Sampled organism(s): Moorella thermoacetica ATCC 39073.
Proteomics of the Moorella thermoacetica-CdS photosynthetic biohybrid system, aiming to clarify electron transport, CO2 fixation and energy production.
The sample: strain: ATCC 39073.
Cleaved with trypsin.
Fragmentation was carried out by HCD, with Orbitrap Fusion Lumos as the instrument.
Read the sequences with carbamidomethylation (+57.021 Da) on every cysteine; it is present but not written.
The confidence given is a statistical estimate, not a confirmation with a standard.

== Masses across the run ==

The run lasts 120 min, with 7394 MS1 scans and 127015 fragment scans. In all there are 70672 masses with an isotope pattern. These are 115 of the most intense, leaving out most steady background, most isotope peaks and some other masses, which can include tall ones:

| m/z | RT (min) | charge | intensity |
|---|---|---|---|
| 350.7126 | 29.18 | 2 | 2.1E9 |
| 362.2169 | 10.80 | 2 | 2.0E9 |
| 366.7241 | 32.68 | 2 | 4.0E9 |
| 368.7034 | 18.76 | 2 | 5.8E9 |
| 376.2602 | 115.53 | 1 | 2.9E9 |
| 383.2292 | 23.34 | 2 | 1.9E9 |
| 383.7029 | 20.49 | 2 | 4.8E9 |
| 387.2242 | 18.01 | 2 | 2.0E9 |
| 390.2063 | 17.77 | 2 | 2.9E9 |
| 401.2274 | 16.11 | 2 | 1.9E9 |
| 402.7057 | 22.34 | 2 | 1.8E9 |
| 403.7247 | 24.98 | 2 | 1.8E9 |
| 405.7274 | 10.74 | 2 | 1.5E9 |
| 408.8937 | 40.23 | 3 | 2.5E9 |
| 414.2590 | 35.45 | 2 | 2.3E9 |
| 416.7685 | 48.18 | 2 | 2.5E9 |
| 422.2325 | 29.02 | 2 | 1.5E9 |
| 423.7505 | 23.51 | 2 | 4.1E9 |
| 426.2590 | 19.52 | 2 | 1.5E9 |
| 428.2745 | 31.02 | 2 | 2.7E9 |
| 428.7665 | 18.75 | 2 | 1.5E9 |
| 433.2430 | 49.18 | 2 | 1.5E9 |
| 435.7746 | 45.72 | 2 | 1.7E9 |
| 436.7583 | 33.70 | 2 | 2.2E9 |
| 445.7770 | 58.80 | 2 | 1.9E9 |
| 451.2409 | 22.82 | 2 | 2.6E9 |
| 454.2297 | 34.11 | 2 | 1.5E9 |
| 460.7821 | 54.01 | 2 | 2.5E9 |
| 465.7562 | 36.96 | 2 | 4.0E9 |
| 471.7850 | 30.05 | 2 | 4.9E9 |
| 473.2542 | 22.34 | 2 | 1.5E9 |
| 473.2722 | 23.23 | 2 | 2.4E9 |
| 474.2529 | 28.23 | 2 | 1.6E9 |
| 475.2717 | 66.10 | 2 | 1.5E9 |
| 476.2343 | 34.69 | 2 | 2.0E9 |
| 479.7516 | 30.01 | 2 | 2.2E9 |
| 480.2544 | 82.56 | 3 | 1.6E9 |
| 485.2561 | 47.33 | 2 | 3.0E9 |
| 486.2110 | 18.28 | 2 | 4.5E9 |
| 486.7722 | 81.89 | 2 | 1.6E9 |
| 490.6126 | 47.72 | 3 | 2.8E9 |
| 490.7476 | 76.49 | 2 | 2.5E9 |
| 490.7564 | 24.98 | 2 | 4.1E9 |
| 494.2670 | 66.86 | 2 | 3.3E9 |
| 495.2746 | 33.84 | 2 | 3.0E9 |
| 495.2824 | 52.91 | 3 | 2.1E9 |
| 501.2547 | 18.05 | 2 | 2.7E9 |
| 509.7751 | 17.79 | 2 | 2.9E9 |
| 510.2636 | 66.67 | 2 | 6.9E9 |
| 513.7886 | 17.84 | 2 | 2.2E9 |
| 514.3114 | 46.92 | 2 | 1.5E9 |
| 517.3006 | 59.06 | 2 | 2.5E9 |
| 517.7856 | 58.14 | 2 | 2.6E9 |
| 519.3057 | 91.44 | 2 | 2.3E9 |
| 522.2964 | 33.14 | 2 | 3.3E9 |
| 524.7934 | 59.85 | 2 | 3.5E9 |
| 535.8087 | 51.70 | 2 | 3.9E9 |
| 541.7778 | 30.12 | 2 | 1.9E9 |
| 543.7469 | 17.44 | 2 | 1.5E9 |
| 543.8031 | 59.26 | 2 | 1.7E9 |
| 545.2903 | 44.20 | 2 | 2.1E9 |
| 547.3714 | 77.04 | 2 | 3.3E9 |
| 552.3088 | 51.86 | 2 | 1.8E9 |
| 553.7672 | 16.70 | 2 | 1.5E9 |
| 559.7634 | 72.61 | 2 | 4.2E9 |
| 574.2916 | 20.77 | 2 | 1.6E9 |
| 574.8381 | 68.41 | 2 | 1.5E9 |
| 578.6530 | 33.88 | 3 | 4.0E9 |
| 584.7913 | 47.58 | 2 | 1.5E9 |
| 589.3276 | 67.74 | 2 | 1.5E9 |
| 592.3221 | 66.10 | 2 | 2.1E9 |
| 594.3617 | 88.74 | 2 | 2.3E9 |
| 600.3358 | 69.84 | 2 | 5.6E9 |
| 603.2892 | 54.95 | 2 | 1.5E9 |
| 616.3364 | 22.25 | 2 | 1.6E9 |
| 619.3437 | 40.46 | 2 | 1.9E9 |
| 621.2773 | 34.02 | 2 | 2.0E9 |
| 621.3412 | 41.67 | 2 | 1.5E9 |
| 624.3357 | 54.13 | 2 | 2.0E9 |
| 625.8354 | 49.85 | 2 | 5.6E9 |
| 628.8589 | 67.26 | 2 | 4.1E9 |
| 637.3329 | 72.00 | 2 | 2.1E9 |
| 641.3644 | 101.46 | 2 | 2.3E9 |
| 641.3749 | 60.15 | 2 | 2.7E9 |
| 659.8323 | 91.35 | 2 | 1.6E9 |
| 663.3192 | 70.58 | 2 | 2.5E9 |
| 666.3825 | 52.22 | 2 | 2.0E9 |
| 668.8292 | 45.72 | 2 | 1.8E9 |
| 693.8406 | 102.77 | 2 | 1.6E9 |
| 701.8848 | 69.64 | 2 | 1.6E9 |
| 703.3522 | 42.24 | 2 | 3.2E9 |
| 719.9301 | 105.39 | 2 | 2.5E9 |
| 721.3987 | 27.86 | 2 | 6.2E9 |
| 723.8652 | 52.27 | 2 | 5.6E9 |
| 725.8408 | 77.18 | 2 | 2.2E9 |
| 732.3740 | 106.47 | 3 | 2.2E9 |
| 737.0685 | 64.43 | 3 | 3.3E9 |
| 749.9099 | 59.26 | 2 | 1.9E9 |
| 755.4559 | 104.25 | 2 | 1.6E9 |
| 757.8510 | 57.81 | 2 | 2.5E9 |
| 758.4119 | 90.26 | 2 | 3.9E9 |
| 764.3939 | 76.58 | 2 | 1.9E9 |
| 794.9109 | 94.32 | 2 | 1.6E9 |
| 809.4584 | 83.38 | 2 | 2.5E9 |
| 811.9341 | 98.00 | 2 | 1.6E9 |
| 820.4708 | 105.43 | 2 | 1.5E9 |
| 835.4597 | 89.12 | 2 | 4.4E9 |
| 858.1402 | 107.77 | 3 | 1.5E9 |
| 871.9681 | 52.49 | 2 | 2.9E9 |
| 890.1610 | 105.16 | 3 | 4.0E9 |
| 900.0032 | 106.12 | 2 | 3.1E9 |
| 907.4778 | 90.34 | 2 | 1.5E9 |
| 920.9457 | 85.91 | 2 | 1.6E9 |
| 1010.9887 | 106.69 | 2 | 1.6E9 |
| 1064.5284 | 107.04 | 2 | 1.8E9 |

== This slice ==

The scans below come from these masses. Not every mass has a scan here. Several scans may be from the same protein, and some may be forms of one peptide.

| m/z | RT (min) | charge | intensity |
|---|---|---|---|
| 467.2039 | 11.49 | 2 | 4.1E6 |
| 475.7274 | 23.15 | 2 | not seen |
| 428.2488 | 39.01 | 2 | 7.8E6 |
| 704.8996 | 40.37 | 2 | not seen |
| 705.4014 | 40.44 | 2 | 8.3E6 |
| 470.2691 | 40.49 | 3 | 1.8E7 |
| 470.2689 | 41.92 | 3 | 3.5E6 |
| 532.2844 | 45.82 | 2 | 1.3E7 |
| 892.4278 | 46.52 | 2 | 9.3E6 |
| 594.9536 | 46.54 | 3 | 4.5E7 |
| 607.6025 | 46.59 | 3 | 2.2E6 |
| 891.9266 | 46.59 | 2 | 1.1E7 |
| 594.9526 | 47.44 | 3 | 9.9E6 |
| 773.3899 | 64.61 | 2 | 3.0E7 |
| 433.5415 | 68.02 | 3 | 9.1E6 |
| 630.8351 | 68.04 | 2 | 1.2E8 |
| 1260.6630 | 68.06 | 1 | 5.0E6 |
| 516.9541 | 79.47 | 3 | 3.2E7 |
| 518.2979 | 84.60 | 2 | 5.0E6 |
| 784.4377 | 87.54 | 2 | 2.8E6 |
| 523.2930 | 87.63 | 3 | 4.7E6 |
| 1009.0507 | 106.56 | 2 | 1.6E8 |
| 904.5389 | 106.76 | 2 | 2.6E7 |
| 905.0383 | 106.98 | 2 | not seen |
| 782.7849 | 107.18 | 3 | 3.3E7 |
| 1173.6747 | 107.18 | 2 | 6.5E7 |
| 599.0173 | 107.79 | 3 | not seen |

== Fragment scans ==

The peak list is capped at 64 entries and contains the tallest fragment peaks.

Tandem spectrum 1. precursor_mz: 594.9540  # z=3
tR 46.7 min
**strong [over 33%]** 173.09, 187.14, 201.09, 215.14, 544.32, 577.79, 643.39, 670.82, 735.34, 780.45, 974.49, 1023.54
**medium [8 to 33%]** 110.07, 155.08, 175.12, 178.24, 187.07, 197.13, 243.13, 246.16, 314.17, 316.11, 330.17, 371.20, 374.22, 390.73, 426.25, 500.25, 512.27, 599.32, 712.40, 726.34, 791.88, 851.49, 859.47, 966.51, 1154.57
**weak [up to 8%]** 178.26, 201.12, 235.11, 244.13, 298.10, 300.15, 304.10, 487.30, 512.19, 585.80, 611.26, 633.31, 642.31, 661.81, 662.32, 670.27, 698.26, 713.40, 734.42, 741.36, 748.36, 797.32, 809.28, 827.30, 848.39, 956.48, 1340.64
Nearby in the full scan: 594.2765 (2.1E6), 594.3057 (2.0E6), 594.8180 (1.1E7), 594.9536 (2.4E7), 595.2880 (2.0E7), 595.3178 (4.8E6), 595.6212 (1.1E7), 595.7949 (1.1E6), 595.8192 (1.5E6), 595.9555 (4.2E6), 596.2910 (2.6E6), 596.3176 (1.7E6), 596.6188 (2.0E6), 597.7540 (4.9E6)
Interpreted peaks:
imm. H 110.07
a2 173.09
y1 175.12
int(EG) 187.07
b2 201.09
int(EL-CO) 215.14
int(EL) 243.13
y2 246.16
int(EGE-H2O) 298.10
int(LEG) 300.15
int(MGD) 304.10
b3 314.17
int(EGE) 316.11
y3 374.22
y7^2 390.73
y8^2 426.25
y4 487.30
y10^2 512.27
y5 544.32
y11^2 577.79
b6-H2O 611.26
y12-H2O^2 633.31
y12^2 642.31
y6 643.39
y13-H2O^2 661.81
y13-NH3^2 662.32
y13^2 670.82
y14-H2O^2 726.34
y14^2 735.34
y7 780.45
y15^2 791.88
y8 851.49
y9 966.51
y10 1023.54
y11 1154.57
y13 1340.64
Top candidate: AELEGEMGDAHVGLQAR
Estimated confidence: 0.99
Alternatives: -
Protein: Protein RecA (recA, Q2RJJ6)

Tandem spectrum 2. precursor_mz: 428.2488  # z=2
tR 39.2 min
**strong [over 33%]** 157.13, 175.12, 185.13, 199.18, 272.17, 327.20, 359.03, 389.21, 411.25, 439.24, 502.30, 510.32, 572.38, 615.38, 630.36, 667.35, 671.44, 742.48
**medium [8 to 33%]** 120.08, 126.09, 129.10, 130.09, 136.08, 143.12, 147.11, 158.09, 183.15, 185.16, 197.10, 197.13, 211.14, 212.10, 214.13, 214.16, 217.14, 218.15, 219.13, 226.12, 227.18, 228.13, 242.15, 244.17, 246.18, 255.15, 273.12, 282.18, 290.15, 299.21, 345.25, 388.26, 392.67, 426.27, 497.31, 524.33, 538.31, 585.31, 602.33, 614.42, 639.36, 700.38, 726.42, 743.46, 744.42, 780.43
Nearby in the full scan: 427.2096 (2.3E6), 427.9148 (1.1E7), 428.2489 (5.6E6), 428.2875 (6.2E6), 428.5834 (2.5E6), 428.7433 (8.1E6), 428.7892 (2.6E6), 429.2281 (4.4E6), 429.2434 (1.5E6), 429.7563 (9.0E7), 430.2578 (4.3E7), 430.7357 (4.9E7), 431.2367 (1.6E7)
Interpreted peaks: none made
Top candidate: not identified
Part of the spectrum fits: GRPQVEILVDR [z=3] - y1 175.12, b2 214.13, y2 290.15, y3 389.21, b4 439.24, y4 502.30, b5 538.31, y5 615.38, b6 667.35, y6 744.42, b7 780.43

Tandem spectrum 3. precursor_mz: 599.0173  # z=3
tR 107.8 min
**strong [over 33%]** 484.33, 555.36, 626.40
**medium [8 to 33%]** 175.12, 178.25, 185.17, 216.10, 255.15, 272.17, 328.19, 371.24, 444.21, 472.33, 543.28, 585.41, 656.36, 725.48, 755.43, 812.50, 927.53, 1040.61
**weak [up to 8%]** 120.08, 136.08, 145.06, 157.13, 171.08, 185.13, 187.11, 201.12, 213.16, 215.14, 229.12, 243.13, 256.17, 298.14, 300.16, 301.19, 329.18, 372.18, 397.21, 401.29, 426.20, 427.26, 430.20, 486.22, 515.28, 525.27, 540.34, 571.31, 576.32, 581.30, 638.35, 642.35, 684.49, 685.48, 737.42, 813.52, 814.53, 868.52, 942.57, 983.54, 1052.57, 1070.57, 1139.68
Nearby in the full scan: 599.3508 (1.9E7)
Interpreted peaks:
b2 145.06
int(AI-CO) 157.13
y1 175.12
int(AI) 185.13
int(VI-CO) 185.17
int(SV) 187.11
int(ID-CO) 201.12
int(VI) 213.16
b3 216.10
int(ID) 229.12
y2-NH3 255.15
int(AAL) 256.17
y2 272.17
int(AID) 300.16
a4 301.19
int(IDV) 328.19
b4 329.18
y3 371.24
b5-H2O 426.20
int(DVIV) 427.26
b5 444.21
y4 484.33
a6 515.28
b6-H2O 525.27
b6 543.28
y5 555.36
y6 626.40
b7-H2O 638.35
b7 656.36
y7 725.48
b8-H2O 737.42
b8 755.43
y8 812.50
b9 868.52
y9 927.53
b10 983.54
y10 1040.61
b11-H2O 1052.57
b11 1070.57
y11 1139.68
Top candidate: SGAIDVIVIDSVAALVPR
Estimated confidence: 0.99
Alternatives: -
Protein: Protein RecA (recA, Q2RJJ6)

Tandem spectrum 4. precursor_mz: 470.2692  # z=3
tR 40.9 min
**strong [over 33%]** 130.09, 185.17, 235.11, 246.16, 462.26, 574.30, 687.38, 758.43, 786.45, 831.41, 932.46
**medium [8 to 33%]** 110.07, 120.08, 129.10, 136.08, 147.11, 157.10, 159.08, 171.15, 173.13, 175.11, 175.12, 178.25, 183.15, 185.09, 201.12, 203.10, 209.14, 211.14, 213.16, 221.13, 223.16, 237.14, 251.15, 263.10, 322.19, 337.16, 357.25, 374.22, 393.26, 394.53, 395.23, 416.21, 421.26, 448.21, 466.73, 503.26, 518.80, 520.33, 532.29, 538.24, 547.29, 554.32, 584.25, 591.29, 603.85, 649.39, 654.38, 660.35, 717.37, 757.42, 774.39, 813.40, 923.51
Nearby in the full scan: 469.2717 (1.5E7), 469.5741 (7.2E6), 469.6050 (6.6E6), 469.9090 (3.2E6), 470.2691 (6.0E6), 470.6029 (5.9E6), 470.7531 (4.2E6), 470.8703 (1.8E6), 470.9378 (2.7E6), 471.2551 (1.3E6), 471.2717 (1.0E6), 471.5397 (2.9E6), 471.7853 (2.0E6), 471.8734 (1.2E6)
Interpreted peaks:
imm. H 110.07
a2 175.11
y1 175.12
b2-H2O 185.09
b2 203.10
int(ALH) 322.19
y3 374.22
int(VALH) 421.26
y8^2 462.26
y4 503.26
y9^2 518.80
y10^2 554.32
y5 574.30
y11^2 603.85
y12^2 654.38
y6 687.38
y7 786.45
y8 923.51
Top candidate: TTVALHVIAEAQR
Estimated confidence: 0.99
Alternatives: -
Protein: Protein RecA (recA, Q2RJJ6)

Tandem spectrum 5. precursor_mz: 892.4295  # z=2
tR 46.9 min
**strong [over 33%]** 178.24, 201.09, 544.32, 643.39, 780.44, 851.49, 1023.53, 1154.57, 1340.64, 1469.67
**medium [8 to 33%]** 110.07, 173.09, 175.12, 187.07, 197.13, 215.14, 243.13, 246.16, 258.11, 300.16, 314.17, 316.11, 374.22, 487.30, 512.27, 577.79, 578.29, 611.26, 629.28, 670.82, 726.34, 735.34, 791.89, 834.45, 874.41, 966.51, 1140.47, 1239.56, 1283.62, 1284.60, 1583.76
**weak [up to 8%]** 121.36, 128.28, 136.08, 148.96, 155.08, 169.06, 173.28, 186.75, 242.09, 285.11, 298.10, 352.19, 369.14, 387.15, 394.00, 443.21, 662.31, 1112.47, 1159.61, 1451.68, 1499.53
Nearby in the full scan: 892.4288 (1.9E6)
Interpreted peaks:
imm. H 110.07
int(EG-H2O) 169.06
a2 173.09
y1 175.12
int(EG) 187.07
b2 201.09
int(EL-CO) 215.14
int(EL) 243.13
y2 246.16
int(EGE-H2O) 298.10
int(LEG) 300.16
b3 314.17
int(EGE) 316.11
y3 374.22
b4 443.21
y4 487.30
y10^2 512.27
y5 544.32
y11^2 577.79
y11^2 M+1 578.29
b6-H2O 611.26
b6 629.28
y6 643.39
y13-NH3^2 662.31
y13^2 670.82
y14-H2O^2 726.34
y14^2 735.34
y7 780.44
y15^2 791.89
y8-NH3 834.45
y8 851.49
y9 966.51
y10 1023.53
a11 1112.47
b11 1140.47
y11 1154.57
y12 1283.62
y13 1340.64
y14-H2O 1451.68
y14 1469.67
Top candidate: AELEGEMGDAHVGLQAR via the M+1 peak
Estimated confidence: 0.99
Alternatives: -
Protein: Protein RecA (recA, Q2RJJ6)

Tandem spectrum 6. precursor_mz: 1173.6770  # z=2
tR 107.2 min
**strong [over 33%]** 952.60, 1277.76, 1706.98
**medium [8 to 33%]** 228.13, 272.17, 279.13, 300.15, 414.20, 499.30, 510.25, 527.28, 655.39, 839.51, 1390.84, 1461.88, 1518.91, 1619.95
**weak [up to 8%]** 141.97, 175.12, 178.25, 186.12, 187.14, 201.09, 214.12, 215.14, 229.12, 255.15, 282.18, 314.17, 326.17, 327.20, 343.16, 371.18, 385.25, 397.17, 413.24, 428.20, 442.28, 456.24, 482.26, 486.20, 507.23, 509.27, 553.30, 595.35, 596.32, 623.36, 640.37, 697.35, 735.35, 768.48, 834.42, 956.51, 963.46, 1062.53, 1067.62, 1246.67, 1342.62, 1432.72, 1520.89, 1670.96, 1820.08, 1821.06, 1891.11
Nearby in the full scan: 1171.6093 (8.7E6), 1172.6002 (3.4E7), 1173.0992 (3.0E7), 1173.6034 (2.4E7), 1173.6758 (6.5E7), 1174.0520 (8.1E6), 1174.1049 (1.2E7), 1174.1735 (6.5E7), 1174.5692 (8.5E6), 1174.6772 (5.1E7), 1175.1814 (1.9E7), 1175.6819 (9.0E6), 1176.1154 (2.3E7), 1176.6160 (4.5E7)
Interpreted peaks:
y1 175.12
int(NV-CO) 186.12
int(EA) 201.09
int(NV) 214.12
b2 228.13
int(VE) 229.12
y2-NH3 255.15
y2 272.17
int(ALP) 282.18
int(VEA) 300.15
int(EAI) 314.17
int(PLD) 326.17
b3 327.20
int(NVE) 343.16
int(VEAI) 413.24
int(NVEA) 414.20
y4 442.28
b4 456.24
y5 499.30
b5-H2O 509.27
b5-NH3 510.25
b5 527.28
b6 640.37
y7 655.39
y8 768.48
y9 839.51
y10 952.60
b10 956.51
y11 1067.62
y13 1277.76
y14 1390.84
y15 1461.88
y16 1518.91
y17 1619.95
y18 1706.98
y19 1820.08
y20 1891.11
Top candidate: LNVEAISTGALPLDLALGVGGLPR
Estimated confidence: 0.99
Alternatives: -
Protein: Protein RecA (recA, Q2RJJ6)

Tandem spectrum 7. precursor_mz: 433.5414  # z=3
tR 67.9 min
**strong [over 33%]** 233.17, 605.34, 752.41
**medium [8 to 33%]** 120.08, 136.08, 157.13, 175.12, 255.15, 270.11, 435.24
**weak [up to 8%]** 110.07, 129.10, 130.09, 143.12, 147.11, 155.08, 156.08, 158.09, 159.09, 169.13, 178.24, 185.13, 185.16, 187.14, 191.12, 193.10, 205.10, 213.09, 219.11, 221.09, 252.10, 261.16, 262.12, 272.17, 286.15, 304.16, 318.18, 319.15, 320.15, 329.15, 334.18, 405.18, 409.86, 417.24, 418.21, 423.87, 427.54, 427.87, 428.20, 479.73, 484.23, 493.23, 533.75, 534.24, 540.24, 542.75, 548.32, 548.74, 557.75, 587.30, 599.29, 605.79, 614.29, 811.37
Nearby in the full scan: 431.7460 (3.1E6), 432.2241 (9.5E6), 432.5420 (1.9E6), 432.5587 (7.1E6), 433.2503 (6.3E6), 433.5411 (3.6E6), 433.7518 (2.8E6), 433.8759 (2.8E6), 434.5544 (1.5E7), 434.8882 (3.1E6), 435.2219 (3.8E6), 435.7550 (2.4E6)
Interpreted peaks: none made
Top candidate: not identified

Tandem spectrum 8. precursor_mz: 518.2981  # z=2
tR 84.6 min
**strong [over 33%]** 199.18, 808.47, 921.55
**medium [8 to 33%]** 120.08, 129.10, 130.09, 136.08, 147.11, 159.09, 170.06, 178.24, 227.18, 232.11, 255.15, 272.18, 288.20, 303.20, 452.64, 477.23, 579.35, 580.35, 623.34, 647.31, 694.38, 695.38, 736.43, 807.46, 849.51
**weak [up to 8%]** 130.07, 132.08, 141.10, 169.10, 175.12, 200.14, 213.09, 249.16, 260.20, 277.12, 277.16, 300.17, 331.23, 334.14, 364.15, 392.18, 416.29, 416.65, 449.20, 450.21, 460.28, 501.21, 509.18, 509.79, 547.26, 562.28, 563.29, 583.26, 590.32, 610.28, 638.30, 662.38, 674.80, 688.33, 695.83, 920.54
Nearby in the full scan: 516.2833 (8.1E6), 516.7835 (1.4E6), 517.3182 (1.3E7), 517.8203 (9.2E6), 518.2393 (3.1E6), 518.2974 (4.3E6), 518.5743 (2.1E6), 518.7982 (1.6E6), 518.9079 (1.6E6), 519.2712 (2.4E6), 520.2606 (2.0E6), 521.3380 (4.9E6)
Interpreted peaks:
y1-H2O 129.10
y1-NH3 130.09
imm. Y 136.08
y1 147.11
imm. W 159.09
y2 260.20
a2 272.18
b2 300.17
y3 331.23
int(YEA) 364.15
y4 460.28
int(LYEA) 477.23
p-NH3^2 509.79
y5 623.34
y6 736.43
y7 849.51
Top candidate: WLLYEAIK
Estimated confidence: 0.90
Alternatives: WIIYEAIK, 0.10
Leucine and isoleucine cannot be told apart here.
Protein: CRISPR-associated protein, Csd1 family (Moth_0496, Q2RL63)

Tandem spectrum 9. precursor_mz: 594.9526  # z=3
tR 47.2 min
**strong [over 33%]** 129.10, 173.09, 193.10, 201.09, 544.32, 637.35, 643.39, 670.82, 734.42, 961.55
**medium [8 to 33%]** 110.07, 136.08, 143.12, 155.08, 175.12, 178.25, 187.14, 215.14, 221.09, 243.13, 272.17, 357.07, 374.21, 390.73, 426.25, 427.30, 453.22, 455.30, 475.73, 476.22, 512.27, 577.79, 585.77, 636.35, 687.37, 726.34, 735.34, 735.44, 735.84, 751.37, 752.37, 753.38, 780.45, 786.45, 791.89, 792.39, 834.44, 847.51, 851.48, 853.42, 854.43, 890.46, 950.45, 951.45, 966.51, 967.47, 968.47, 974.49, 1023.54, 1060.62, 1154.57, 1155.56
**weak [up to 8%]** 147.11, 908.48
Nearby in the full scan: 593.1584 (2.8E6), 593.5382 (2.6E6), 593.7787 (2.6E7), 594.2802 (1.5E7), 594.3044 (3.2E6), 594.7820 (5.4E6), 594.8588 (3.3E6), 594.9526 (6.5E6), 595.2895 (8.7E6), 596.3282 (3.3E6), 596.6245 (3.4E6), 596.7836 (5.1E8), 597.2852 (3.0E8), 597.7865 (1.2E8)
Same precursor as scan 1. The peaks in common include that scan's y9, y10, y10^2, y11, y11^2, y13^2, y14^2 and y15^2.
Interpreted peaks:
imm. H 110.07
a2 173.09
y1 175.12
b2 201.09
y3 374.21
y7^2 390.73
y8^2 426.25
y10^2 512.27
y5 544.32
y11^2 577.79
y6 643.39
y13^2 670.82
y14-H2O^2 726.34
y14^2 735.34
y14^2 M+1 735.84
y7 780.45
y15^2 791.89
y15^2 M+1 792.39
y8 851.48
y9 966.51
y10 1023.54
y11 1154.57
Top candidate: AELEGEMGDAHVGLQAR
Estimated confidence: 0.99
Alternatives: -
Protein: Protein RecA (recA, Q2RJJ6)

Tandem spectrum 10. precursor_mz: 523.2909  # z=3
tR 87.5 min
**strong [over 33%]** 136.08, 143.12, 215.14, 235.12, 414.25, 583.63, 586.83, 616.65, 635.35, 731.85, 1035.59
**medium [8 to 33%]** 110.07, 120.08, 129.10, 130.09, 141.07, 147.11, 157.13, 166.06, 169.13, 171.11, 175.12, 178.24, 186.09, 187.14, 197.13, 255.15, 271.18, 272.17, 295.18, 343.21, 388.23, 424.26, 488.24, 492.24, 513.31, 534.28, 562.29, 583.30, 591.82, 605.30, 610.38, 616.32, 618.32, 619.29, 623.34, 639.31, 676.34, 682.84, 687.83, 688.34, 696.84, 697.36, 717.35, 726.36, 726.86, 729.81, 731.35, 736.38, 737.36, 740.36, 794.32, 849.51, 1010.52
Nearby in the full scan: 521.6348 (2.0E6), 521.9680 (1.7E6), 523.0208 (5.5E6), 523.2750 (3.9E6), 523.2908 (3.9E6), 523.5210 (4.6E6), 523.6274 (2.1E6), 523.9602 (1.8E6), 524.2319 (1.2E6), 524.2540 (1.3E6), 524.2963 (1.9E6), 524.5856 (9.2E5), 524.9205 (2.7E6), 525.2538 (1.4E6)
Against scan 8, the neutral mass is about 532.27 Da heavier. Shared peaks include that scan's y1, y5 and y7.
Interpreted peaks:
imm. H 110.07
y1-H2O 129.10
y1-NH3 130.09
imm. Y 136.08
y1 147.11
b3 186.09
int(LPHW) 534.28
y9^2 586.83
y5 623.34
y10^2 635.35
y7 849.51
y8 1035.59
Top candidate: GGALPHWLLYEAIK
Estimated confidence: 0.99
Alternatives: -
Protein: CRISPR-associated protein, Csd1 family (Moth_0496, Q2RL63)

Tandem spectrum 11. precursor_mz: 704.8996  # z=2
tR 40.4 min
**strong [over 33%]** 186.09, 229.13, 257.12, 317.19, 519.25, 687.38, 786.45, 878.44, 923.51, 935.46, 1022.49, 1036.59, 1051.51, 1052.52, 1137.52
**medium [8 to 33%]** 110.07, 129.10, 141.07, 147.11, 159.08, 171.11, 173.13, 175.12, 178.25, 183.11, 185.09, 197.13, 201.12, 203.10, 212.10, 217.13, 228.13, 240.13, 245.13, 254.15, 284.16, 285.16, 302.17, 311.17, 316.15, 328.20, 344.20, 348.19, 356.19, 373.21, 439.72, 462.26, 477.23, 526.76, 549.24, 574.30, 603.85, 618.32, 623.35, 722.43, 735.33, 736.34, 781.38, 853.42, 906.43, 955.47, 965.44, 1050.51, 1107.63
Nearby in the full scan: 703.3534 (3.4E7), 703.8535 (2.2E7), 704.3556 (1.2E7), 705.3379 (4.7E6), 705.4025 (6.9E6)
Same neutral mass as scan 4, in a different charge state and at about the same time. Shared peaks include scan 4's b2, y1, y5, y6, y7, y8, y8^2 and y11^2.
Interpreted peaks:
imm. H 110.07
y1 175.12
b2-H2O 185.09
b2 203.10
b3-H2O 284.16
b3 302.17
y6^2 344.20
b4 373.21
y8^2 462.26
y5 574.30
y11^2 603.85
b6 623.35
y6 687.38
b7 722.43
y7 786.45
y8 923.51
y9 1036.59
y10 1107.63
Top candidate: TTVALHVIAEAQR
Estimated confidence: 0.99
Alternatives: -
Protein: Protein RecA (recA, Q2RJJ6)

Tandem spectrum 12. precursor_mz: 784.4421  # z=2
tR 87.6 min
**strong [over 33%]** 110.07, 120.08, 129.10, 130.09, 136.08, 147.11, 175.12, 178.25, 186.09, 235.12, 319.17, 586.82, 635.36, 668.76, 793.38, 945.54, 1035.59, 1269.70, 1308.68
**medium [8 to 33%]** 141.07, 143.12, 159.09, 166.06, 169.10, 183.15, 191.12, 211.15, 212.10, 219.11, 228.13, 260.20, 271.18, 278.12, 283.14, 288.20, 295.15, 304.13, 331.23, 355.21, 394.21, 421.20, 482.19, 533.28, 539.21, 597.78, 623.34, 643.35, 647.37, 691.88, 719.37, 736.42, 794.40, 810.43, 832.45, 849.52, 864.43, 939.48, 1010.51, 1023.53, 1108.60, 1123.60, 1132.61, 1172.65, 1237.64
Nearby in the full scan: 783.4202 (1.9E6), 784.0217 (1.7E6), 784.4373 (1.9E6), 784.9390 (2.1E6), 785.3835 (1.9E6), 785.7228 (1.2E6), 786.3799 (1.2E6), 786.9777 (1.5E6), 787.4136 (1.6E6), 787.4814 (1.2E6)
The same neutral mass as scan 10, in a different charge state and at about the same time. Shared peaks include scan 10's b3, y1, y5, y7, y8, y9^2 and y10^2.
Interpreted peaks:
imm. H 110.07
y1-H2O 129.10
y1-NH3 130.09
imm. Y 136.08
y1 147.11
imm. W 159.09
int(LP-CO) 183.15
b3 186.09
int(LP) 211.15
int(PH) 235.12
y2 260.20
y3 331.23
int(PHW) 421.20
b6 533.28
y9^2 586.82
y5 623.34
y10^2 635.36
int(PHWLL) 647.37
b7 719.37
y6 736.42
int(PHWLLY) 810.43
b8 832.45
y7 849.52
b9 945.54
y8 1035.59
b10 1108.60
y9 1172.65
b11 1237.64
y10 1269.70
b12 1308.68
Top candidate: GGALPHWLLYEAIK
Estimated confidence: 0.90
Alternatives: -
Protein: CRISPR-associated protein, Csd1 family (Moth_0496, Q2RL63)

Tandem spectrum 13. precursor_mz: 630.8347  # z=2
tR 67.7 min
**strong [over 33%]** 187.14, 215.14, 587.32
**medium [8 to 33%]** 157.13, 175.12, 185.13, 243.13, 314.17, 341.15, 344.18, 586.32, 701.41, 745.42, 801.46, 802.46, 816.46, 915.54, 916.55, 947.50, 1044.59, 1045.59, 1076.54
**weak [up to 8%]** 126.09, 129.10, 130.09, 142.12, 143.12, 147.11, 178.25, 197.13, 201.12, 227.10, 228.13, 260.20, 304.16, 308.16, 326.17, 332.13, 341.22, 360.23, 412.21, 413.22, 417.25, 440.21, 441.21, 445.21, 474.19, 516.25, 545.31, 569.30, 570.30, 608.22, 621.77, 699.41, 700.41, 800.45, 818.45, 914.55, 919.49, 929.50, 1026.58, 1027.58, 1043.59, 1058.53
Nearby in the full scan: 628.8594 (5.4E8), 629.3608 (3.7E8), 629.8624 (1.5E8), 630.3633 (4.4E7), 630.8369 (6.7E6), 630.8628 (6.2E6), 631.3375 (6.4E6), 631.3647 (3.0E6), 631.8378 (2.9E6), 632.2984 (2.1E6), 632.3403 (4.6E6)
Interpreted peaks:
a2 157.13
y1 175.12
b2 185.13
y2 304.16
y5-NH3^2 308.16
b3 314.17
int(EMA) 332.13
y3 417.25
b4 445.21
b5 516.25
y4 545.31
y6 745.42
y7 816.46
y8 947.50
y9-H2O 1058.53
y9 1076.54
Top candidate: ALEMALSQIER
Estimated confidence: 0.99
Alternatives: -
Protein: Protein RecA (recA, Q2RJJ6)

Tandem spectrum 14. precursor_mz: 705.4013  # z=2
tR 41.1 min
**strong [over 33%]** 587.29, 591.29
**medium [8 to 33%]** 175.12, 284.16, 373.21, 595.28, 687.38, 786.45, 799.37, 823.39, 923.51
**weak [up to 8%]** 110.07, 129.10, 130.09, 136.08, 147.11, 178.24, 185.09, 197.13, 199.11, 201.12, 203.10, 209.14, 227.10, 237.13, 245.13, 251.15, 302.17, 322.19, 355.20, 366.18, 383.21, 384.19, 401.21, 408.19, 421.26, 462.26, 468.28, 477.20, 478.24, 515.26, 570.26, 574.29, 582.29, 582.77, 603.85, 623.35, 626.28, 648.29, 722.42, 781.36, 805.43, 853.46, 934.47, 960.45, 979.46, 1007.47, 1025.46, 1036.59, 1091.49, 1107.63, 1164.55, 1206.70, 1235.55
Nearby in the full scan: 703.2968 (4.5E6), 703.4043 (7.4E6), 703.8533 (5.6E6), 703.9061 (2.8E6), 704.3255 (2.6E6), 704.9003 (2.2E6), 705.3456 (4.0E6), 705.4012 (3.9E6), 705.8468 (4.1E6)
Interpreted peaks:
imm. H 110.07
y1 175.12
b2-H2O 185.09
b2 203.10
b3-H2O 284.16
b3 302.17
int(ALH) 322.19
b4-H2O 355.20
b4 373.21
int(VALH) 421.26
y8^2 462.26
b5-H2O 468.28
y5 574.29
y11^2 603.85
b6 623.35
y6 687.38
b7 722.42
y7 786.45
y8 923.51
y9 1036.59
y10 1107.63
y11 1206.70
Top candidate: TTVALHVIAEAQR via the M+1 peak
Estimated confidence: 0.99
Alternatives: -
Protein: Protein RecA (recA, Q2RJJ6)

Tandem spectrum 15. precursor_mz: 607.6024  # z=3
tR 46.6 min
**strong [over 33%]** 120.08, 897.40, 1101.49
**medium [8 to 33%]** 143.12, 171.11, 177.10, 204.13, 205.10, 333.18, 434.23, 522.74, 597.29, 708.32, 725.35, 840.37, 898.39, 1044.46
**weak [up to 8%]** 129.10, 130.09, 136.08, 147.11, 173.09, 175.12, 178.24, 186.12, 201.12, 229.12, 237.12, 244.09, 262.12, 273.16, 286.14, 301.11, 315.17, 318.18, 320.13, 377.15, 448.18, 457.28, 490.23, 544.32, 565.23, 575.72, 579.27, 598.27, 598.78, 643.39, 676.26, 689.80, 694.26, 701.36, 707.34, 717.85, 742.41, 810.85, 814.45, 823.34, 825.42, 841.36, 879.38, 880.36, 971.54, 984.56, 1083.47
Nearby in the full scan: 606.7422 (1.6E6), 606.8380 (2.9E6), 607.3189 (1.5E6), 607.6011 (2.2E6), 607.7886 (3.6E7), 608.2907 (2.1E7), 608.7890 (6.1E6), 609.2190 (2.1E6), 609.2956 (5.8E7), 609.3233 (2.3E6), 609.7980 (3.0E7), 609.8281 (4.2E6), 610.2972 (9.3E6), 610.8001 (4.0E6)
Interpreted peaks:
a2 173.09
y1 175.12
y5 544.32
y6 643.39
y13^2 689.80
y15^2 810.85
Top candidate: AELEGEMGDAHVGLQAR and a calcium ion in place of two protons (+37.947 Da), position not fixed by the fragments
Estimated confidence: 0.40
Alternatives: -
Protein: Protein RecA (recA, Q2RJJ6), if the peptide is right

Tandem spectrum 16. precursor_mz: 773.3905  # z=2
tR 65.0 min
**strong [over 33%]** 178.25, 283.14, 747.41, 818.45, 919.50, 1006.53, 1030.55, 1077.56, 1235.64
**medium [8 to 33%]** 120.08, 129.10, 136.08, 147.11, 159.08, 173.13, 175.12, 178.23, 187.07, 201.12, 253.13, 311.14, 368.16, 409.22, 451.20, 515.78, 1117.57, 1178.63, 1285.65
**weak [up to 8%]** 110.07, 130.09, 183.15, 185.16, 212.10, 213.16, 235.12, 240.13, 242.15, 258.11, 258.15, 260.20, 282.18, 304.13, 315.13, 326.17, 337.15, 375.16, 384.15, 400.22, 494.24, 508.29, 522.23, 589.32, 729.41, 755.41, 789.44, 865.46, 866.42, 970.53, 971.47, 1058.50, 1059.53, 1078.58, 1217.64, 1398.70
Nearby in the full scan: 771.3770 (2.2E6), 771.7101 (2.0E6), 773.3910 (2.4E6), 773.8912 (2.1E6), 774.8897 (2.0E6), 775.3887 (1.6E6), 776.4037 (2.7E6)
Interpreted peaks:
imm. F 120.08
imm. Y 136.08
int(GT) 159.08
y1 175.12
int(APA) 240.13
int(AAV) 242.15
a2 283.14
b2 311.14
b3 368.16
y3 409.22
b4-H2O 451.20
y4 508.29
y7-H2O 729.41
y7 747.41
y8 818.45
y9 919.50
y10 1006.53
y11 1077.56
y12 1178.63
y13-H2O 1217.64
y13 1235.64
y14 1398.70
Top candidate: FYGTASTAPAAVFSR
Estimated confidence: 0.99
Alternatives: -
Protein: CRISPR-associated protein, Csd1 family (Moth_0496, Q2RL63)
Likely also present: GEAGLSPGSSLAEELK [z=2] - y1 147.11, b2 187.07, b3 258.11, y2 260.20, b4 315.13, y5 589.32, y7 789.44, y10 1030.55, y11 1117.57

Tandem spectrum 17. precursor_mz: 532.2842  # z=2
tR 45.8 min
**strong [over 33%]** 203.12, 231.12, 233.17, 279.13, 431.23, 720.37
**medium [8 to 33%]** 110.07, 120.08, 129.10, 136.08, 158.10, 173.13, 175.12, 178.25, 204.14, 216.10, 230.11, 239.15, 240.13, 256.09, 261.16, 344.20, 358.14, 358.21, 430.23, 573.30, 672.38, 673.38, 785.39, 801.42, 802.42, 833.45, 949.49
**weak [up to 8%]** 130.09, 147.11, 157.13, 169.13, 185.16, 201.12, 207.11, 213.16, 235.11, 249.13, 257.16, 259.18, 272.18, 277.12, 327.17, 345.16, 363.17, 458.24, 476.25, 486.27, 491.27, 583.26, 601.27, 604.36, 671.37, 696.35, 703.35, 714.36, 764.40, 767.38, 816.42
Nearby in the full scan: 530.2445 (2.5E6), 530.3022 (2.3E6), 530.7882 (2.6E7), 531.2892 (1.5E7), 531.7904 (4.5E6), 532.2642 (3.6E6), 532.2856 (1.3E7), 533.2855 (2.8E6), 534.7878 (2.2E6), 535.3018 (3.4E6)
Interpreted peaks:
imm. F 120.08
a2 203.12
y2 230.11
b2 231.12
b3 344.20
int(FSQ-H2O) 345.16
y3 358.21
int(FSQ) 363.17
int(LFSQ) 476.25
y4 486.27
b4 491.27
y5 573.30
y6-NH3 703.35
y6 720.37
y7-NH3 816.42
y7 833.45
Top candidate: MVLFSQKPN
Estimated confidence: 0.99
Alternatives: -
Protein: CRISPR-associated protein, Csd1 family (Moth_0496, Q2RL63)

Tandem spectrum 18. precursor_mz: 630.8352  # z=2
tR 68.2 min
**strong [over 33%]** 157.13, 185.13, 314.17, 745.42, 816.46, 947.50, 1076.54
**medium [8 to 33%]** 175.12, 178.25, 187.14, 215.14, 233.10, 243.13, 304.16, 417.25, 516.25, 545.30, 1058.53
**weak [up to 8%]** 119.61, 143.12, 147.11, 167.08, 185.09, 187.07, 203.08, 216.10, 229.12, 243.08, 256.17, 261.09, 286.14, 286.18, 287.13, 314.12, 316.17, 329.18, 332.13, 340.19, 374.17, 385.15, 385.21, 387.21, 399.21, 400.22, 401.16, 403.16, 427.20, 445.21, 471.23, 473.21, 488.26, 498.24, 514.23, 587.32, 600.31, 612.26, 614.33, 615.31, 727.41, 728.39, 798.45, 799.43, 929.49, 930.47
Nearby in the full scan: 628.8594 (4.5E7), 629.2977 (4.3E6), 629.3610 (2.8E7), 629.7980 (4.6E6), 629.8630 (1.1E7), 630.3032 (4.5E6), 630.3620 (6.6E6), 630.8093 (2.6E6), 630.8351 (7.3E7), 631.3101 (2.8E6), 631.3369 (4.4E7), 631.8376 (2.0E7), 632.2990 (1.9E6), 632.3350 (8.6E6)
Same precursor as scan 13 and at about the same time. The peaks in common include that scan's y1, y2, y3, y4, y6, y7, y8 and y9.
Interpreted peaks:
a2 157.13
y1 175.12
b2 185.13
int(MA) 203.08
int(LE-CO) 215.14
int(SQ) 216.10
int(EM-CO) 233.10
int(EM-H2O) 243.08
int(LE) 243.13
int(EM) 261.09
a3 286.18
y2-NH3 287.13
y2 304.16
int(EMA-H2O) 314.12
b3 314.17
int(MAL) 316.17
int(LSQ) 329.18
int(EMA) 332.13
int(LEM) 374.17
y3-NH3 400.22
y3 417.25
b4-H2O 427.20
b4 445.21
a5 488.26
b5-H2O 498.24
b5 516.25
y4 545.30
y5-H2O 614.33
y5-NH3 615.31
y6-H2O 727.41
y6-NH3 728.39
y6 745.42
y7-H2O 798.45
y7-NH3 799.43
y7 816.46
y8-H2O 929.49
y8-NH3 930.47
y8 947.50
y9-H2O 1058.53
y9 1076.54
Top candidate: ALEMALSQIER
Estimated confidence: 0.99
Alternatives: -
Protein: Protein RecA (recA, Q2RJJ6)

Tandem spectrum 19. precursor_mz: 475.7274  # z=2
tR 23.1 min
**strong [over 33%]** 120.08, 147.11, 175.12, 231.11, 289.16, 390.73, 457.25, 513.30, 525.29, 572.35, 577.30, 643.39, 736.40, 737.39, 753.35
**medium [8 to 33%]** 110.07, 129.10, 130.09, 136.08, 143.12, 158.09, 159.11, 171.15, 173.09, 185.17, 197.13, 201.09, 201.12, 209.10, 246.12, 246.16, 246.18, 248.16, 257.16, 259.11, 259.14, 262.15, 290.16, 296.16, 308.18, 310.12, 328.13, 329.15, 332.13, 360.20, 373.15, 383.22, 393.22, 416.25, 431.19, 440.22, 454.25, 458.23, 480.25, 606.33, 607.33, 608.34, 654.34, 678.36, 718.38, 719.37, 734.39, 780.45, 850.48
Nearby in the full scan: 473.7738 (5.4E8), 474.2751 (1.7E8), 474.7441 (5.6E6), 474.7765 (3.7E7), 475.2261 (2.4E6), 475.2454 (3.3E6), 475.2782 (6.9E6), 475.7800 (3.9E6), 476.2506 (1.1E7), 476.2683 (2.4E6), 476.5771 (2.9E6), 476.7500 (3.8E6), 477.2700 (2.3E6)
Interpreted peaks:
imm. Y 136.08
y1-NH3 158.09
y1 175.12
Top candidate: NPAYLCGR
Estimated confidence: 0.60
Alternatives: -
Protein: CRISPR-associated protein, Csd1 family (Moth_0496, Q2RL63), if the peptide is right

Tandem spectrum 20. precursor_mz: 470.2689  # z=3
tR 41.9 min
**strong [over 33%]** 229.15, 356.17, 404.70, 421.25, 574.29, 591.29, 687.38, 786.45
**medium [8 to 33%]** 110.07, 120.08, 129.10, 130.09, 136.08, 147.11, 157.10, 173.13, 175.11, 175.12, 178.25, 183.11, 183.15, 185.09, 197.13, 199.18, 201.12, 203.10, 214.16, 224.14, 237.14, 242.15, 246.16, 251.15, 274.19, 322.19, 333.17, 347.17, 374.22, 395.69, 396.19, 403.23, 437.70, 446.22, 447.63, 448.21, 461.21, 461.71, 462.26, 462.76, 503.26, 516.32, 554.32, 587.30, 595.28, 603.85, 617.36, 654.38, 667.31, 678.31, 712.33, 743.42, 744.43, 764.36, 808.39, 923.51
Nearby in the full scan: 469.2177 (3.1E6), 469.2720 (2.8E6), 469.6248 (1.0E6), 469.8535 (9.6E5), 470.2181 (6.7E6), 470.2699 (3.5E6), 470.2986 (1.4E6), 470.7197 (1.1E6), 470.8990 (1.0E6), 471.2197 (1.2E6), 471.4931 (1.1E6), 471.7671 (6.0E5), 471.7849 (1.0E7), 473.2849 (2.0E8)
Same neutral mass as scan 11, at another charge, but 2 min later. The peaks in common include that scan's b2, y1, y5, y6, y7, y8, y8^2 and y11^2.
Interpreted peaks:
imm. H 110.07
a2 175.11
y1 175.12
b2-H2O 185.09
b2 203.10
int(ALH) 322.19
y3 374.22
y8^2 462.26
y4 503.26
y10^2 554.32
y5 574.29
y11^2 603.85
y12^2 654.38
y6 687.38
y7 786.45
y8 923.51
Top candidate: TTVALHVIAEAQR
Estimated confidence: 0.99
Alternatives: -
Protein: Protein RecA (recA, Q2RJJ6)

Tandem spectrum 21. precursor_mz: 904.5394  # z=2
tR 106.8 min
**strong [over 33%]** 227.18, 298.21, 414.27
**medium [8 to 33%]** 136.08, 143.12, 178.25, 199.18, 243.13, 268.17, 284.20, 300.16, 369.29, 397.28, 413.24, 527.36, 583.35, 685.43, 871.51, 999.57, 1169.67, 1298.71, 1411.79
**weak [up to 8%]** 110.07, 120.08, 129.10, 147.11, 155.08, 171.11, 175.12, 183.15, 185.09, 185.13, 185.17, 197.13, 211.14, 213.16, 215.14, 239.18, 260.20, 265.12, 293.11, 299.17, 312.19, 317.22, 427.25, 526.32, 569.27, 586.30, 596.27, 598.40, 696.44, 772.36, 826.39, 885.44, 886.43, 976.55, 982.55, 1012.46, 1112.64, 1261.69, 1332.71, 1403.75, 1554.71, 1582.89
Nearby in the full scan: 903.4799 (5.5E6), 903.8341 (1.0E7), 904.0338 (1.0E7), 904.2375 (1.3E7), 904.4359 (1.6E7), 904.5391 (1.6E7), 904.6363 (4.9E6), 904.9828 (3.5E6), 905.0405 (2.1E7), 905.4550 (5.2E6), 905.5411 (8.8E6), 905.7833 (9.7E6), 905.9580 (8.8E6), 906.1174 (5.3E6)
Interpreted peaks:
y1-H2O 129.10
int(AV-CO) 143.12
y1 147.11
int(PG) 155.08
int(AV) 171.11
int(LP-CO) 183.15
int(LA) 185.13
int(VL-CO) 185.17
a2 199.18
int(LP) 211.14
int(VL) 213.16
int(LE-CO) 215.14
b2 227.18
int(LE) 243.13
y2 260.20
int(LPG) 268.17
int(LAV) 284.20
b3 298.21
int(GIQ) 299.17
int(LEG) 300.16
y3 317.22
a4 369.29
b4 397.28
int(AVLE) 413.24
y4 414.27
y8-H2O^2 427.25
y5 527.36
y6 598.40
y7 685.43
b7 696.44
y8 871.51
y9-NH3 982.55
y9 999.57
y10 1112.64
y11 1169.67
y12 1298.71
y13 1411.79
Top candidate: LLAVLEGIQWSALPGIK
Estimated confidence: 0.99
Alternatives: -
Protein: CRISPR-associated protein, Csd1 family (Moth_0496, Q2RL63)

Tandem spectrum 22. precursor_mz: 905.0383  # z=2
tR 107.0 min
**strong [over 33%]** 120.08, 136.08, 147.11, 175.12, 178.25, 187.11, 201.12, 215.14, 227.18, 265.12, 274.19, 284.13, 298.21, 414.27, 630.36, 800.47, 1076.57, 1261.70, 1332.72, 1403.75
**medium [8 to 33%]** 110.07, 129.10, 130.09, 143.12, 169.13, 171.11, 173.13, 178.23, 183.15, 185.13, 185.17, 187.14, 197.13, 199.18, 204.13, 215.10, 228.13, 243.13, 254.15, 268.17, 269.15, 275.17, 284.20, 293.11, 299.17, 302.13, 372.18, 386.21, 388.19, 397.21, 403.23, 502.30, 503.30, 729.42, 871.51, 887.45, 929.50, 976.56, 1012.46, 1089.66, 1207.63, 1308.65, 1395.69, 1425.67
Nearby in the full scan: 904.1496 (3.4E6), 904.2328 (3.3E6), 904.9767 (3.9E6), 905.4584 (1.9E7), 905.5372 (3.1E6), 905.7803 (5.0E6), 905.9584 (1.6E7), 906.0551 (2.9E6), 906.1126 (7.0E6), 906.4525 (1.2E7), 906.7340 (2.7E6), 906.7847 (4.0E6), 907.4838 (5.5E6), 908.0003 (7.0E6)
Interpreted peaks:
y1-H2O 129.10
y1-NH3 130.09
y1 147.11
a2 199.18
b2 227.18
b3 298.21
y4 414.27
y8 871.51
Top candidate: LLAVLEGIQWSALPGIK via the M+1 peak
Estimated confidence: 0.60
Alternatives: -
Protein: CRISPR-associated protein, Csd1 family (Moth_0496, Q2RL63), if the peptide is right

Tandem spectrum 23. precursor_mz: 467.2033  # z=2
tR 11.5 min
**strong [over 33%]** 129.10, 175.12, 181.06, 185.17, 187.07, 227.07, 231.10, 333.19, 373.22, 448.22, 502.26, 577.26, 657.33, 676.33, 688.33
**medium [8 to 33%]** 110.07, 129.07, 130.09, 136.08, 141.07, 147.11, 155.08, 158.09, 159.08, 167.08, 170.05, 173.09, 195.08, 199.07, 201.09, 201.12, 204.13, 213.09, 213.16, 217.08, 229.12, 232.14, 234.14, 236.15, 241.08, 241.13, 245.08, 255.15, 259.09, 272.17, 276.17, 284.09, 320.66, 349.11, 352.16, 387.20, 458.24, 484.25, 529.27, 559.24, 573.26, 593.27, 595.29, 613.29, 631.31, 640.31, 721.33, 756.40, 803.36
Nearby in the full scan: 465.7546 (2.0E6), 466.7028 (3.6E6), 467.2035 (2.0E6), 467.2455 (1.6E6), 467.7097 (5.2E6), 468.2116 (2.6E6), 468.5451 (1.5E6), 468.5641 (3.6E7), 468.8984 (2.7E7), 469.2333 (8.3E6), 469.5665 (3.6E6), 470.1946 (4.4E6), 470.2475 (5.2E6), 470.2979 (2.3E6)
Interpreted peaks:
a2 217.08
b2-H2O 227.07
b2 245.08
y2-NH3 255.15
y2 272.17
b3-H2O 284.09
y3 373.22
int(ETR) 387.20
y4-H2O 484.25
y4 502.26
y5-H2O 613.29
y5 631.31
y6 688.33
y7 803.36
Top candidate: EDGEETRP via the M+1 peak
Estimated confidence: 0.99
Alternatives: -
Protein: CRISPR-associated protein, Csd1 family (Moth_0496, Q2RL63)

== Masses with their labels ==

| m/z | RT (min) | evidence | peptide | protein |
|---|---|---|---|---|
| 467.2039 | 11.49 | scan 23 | EDGEETRP via the M+1 peak | CRISPR-associated protein, Csd1 family (Q2RL63) |
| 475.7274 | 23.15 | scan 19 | NPAYLCGR (uncertain) | CRISPR-associated protein, Csd1 family (Q2RL63), if the peptide is right |
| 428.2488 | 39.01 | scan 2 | not assigned | - |
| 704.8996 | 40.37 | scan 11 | TTVALHVIAEAQR | recA |
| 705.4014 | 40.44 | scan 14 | TTVALHVIAEAQR via the M+1 peak | recA |
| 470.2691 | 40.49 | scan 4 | TTVALHVIAEAQR | recA |
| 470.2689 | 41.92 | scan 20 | TTVALHVIAEAQR | recA |
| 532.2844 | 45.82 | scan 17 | MVLFSQKPN | CRISPR-associated protein, Csd1 family (Q2RL63) |
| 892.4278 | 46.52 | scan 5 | AELEGEMGDAHVGLQAR via the M+1 peak | recA |
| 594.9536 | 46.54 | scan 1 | AELEGEMGDAHVGLQAR | recA |
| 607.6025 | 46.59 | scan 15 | AELEGEMGDAHVGLQAR plus a calcium ion in place of two protons (+37.947 Da), site not determined (only a guess) | recA, if the peptide is right |
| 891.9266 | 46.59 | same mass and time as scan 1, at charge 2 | AELEGEMGDAHVGLQAR | recA |
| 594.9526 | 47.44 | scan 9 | AELEGEMGDAHVGLQAR | recA |
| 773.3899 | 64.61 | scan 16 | FYGTASTAPAAVFSR | CRISPR-associated protein, Csd1 family (Q2RL63) |
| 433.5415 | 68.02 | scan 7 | not assigned | - |
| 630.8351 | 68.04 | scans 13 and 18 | ALEMALSQIER | recA |
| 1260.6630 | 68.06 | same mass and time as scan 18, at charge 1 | ALEMALSQIER | recA |
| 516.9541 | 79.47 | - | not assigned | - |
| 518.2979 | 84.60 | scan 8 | WLLYEAIK | CRISPR-associated protein, Csd1 family (Q2RL63) |
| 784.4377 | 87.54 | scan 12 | GGALPHWLLYEAIK | CRISPR-associated protein, Csd1 family (Q2RL63) |
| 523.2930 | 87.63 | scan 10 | GGALPHWLLYEAIK | CRISPR-associated protein, Csd1 family (Q2RL63) |
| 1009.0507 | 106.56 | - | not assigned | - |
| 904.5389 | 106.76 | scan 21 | LLAVLEGIQWSALPGIK | CRISPR-associated protein, Csd1 family (Q2RL63) |
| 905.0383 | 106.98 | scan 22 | LLAVLEGIQWSALPGIK via the M+1 peak (uncertain) | CRISPR-associated protein, Csd1 family (Q2RL63), if the peptide is right |
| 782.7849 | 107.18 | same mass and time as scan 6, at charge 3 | LNVEAISTGALPLDLALGVGGLPR | recA |
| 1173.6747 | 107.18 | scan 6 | LNVEAISTGALPLDLALGVGGLPR | recA |
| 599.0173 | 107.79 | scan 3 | SGAIDVIVIDSVAALVPR | recA |

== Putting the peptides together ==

- Scans 1, 3, 4, 5, 6, 9, 11, 13, 14, 18 and 20: 5 peptides of Protein RecA (recA, Q2RJJ6). These scans cover residues 12-22, 39-62, 77-89 and 139-173 of its 348 residues. Scan 15 may belong here too.
- Scans 8, 10, 12, 16, 17, 21 and 23: 6 peptides of CRISPR-associated protein, Csd1 family (Moth_0496, Q2RL63). These scans cover residues 382-395, 416-424, 448-464, 471-485 and 553-560 of its 560 residues. Scans 19 and 22 may belong here too.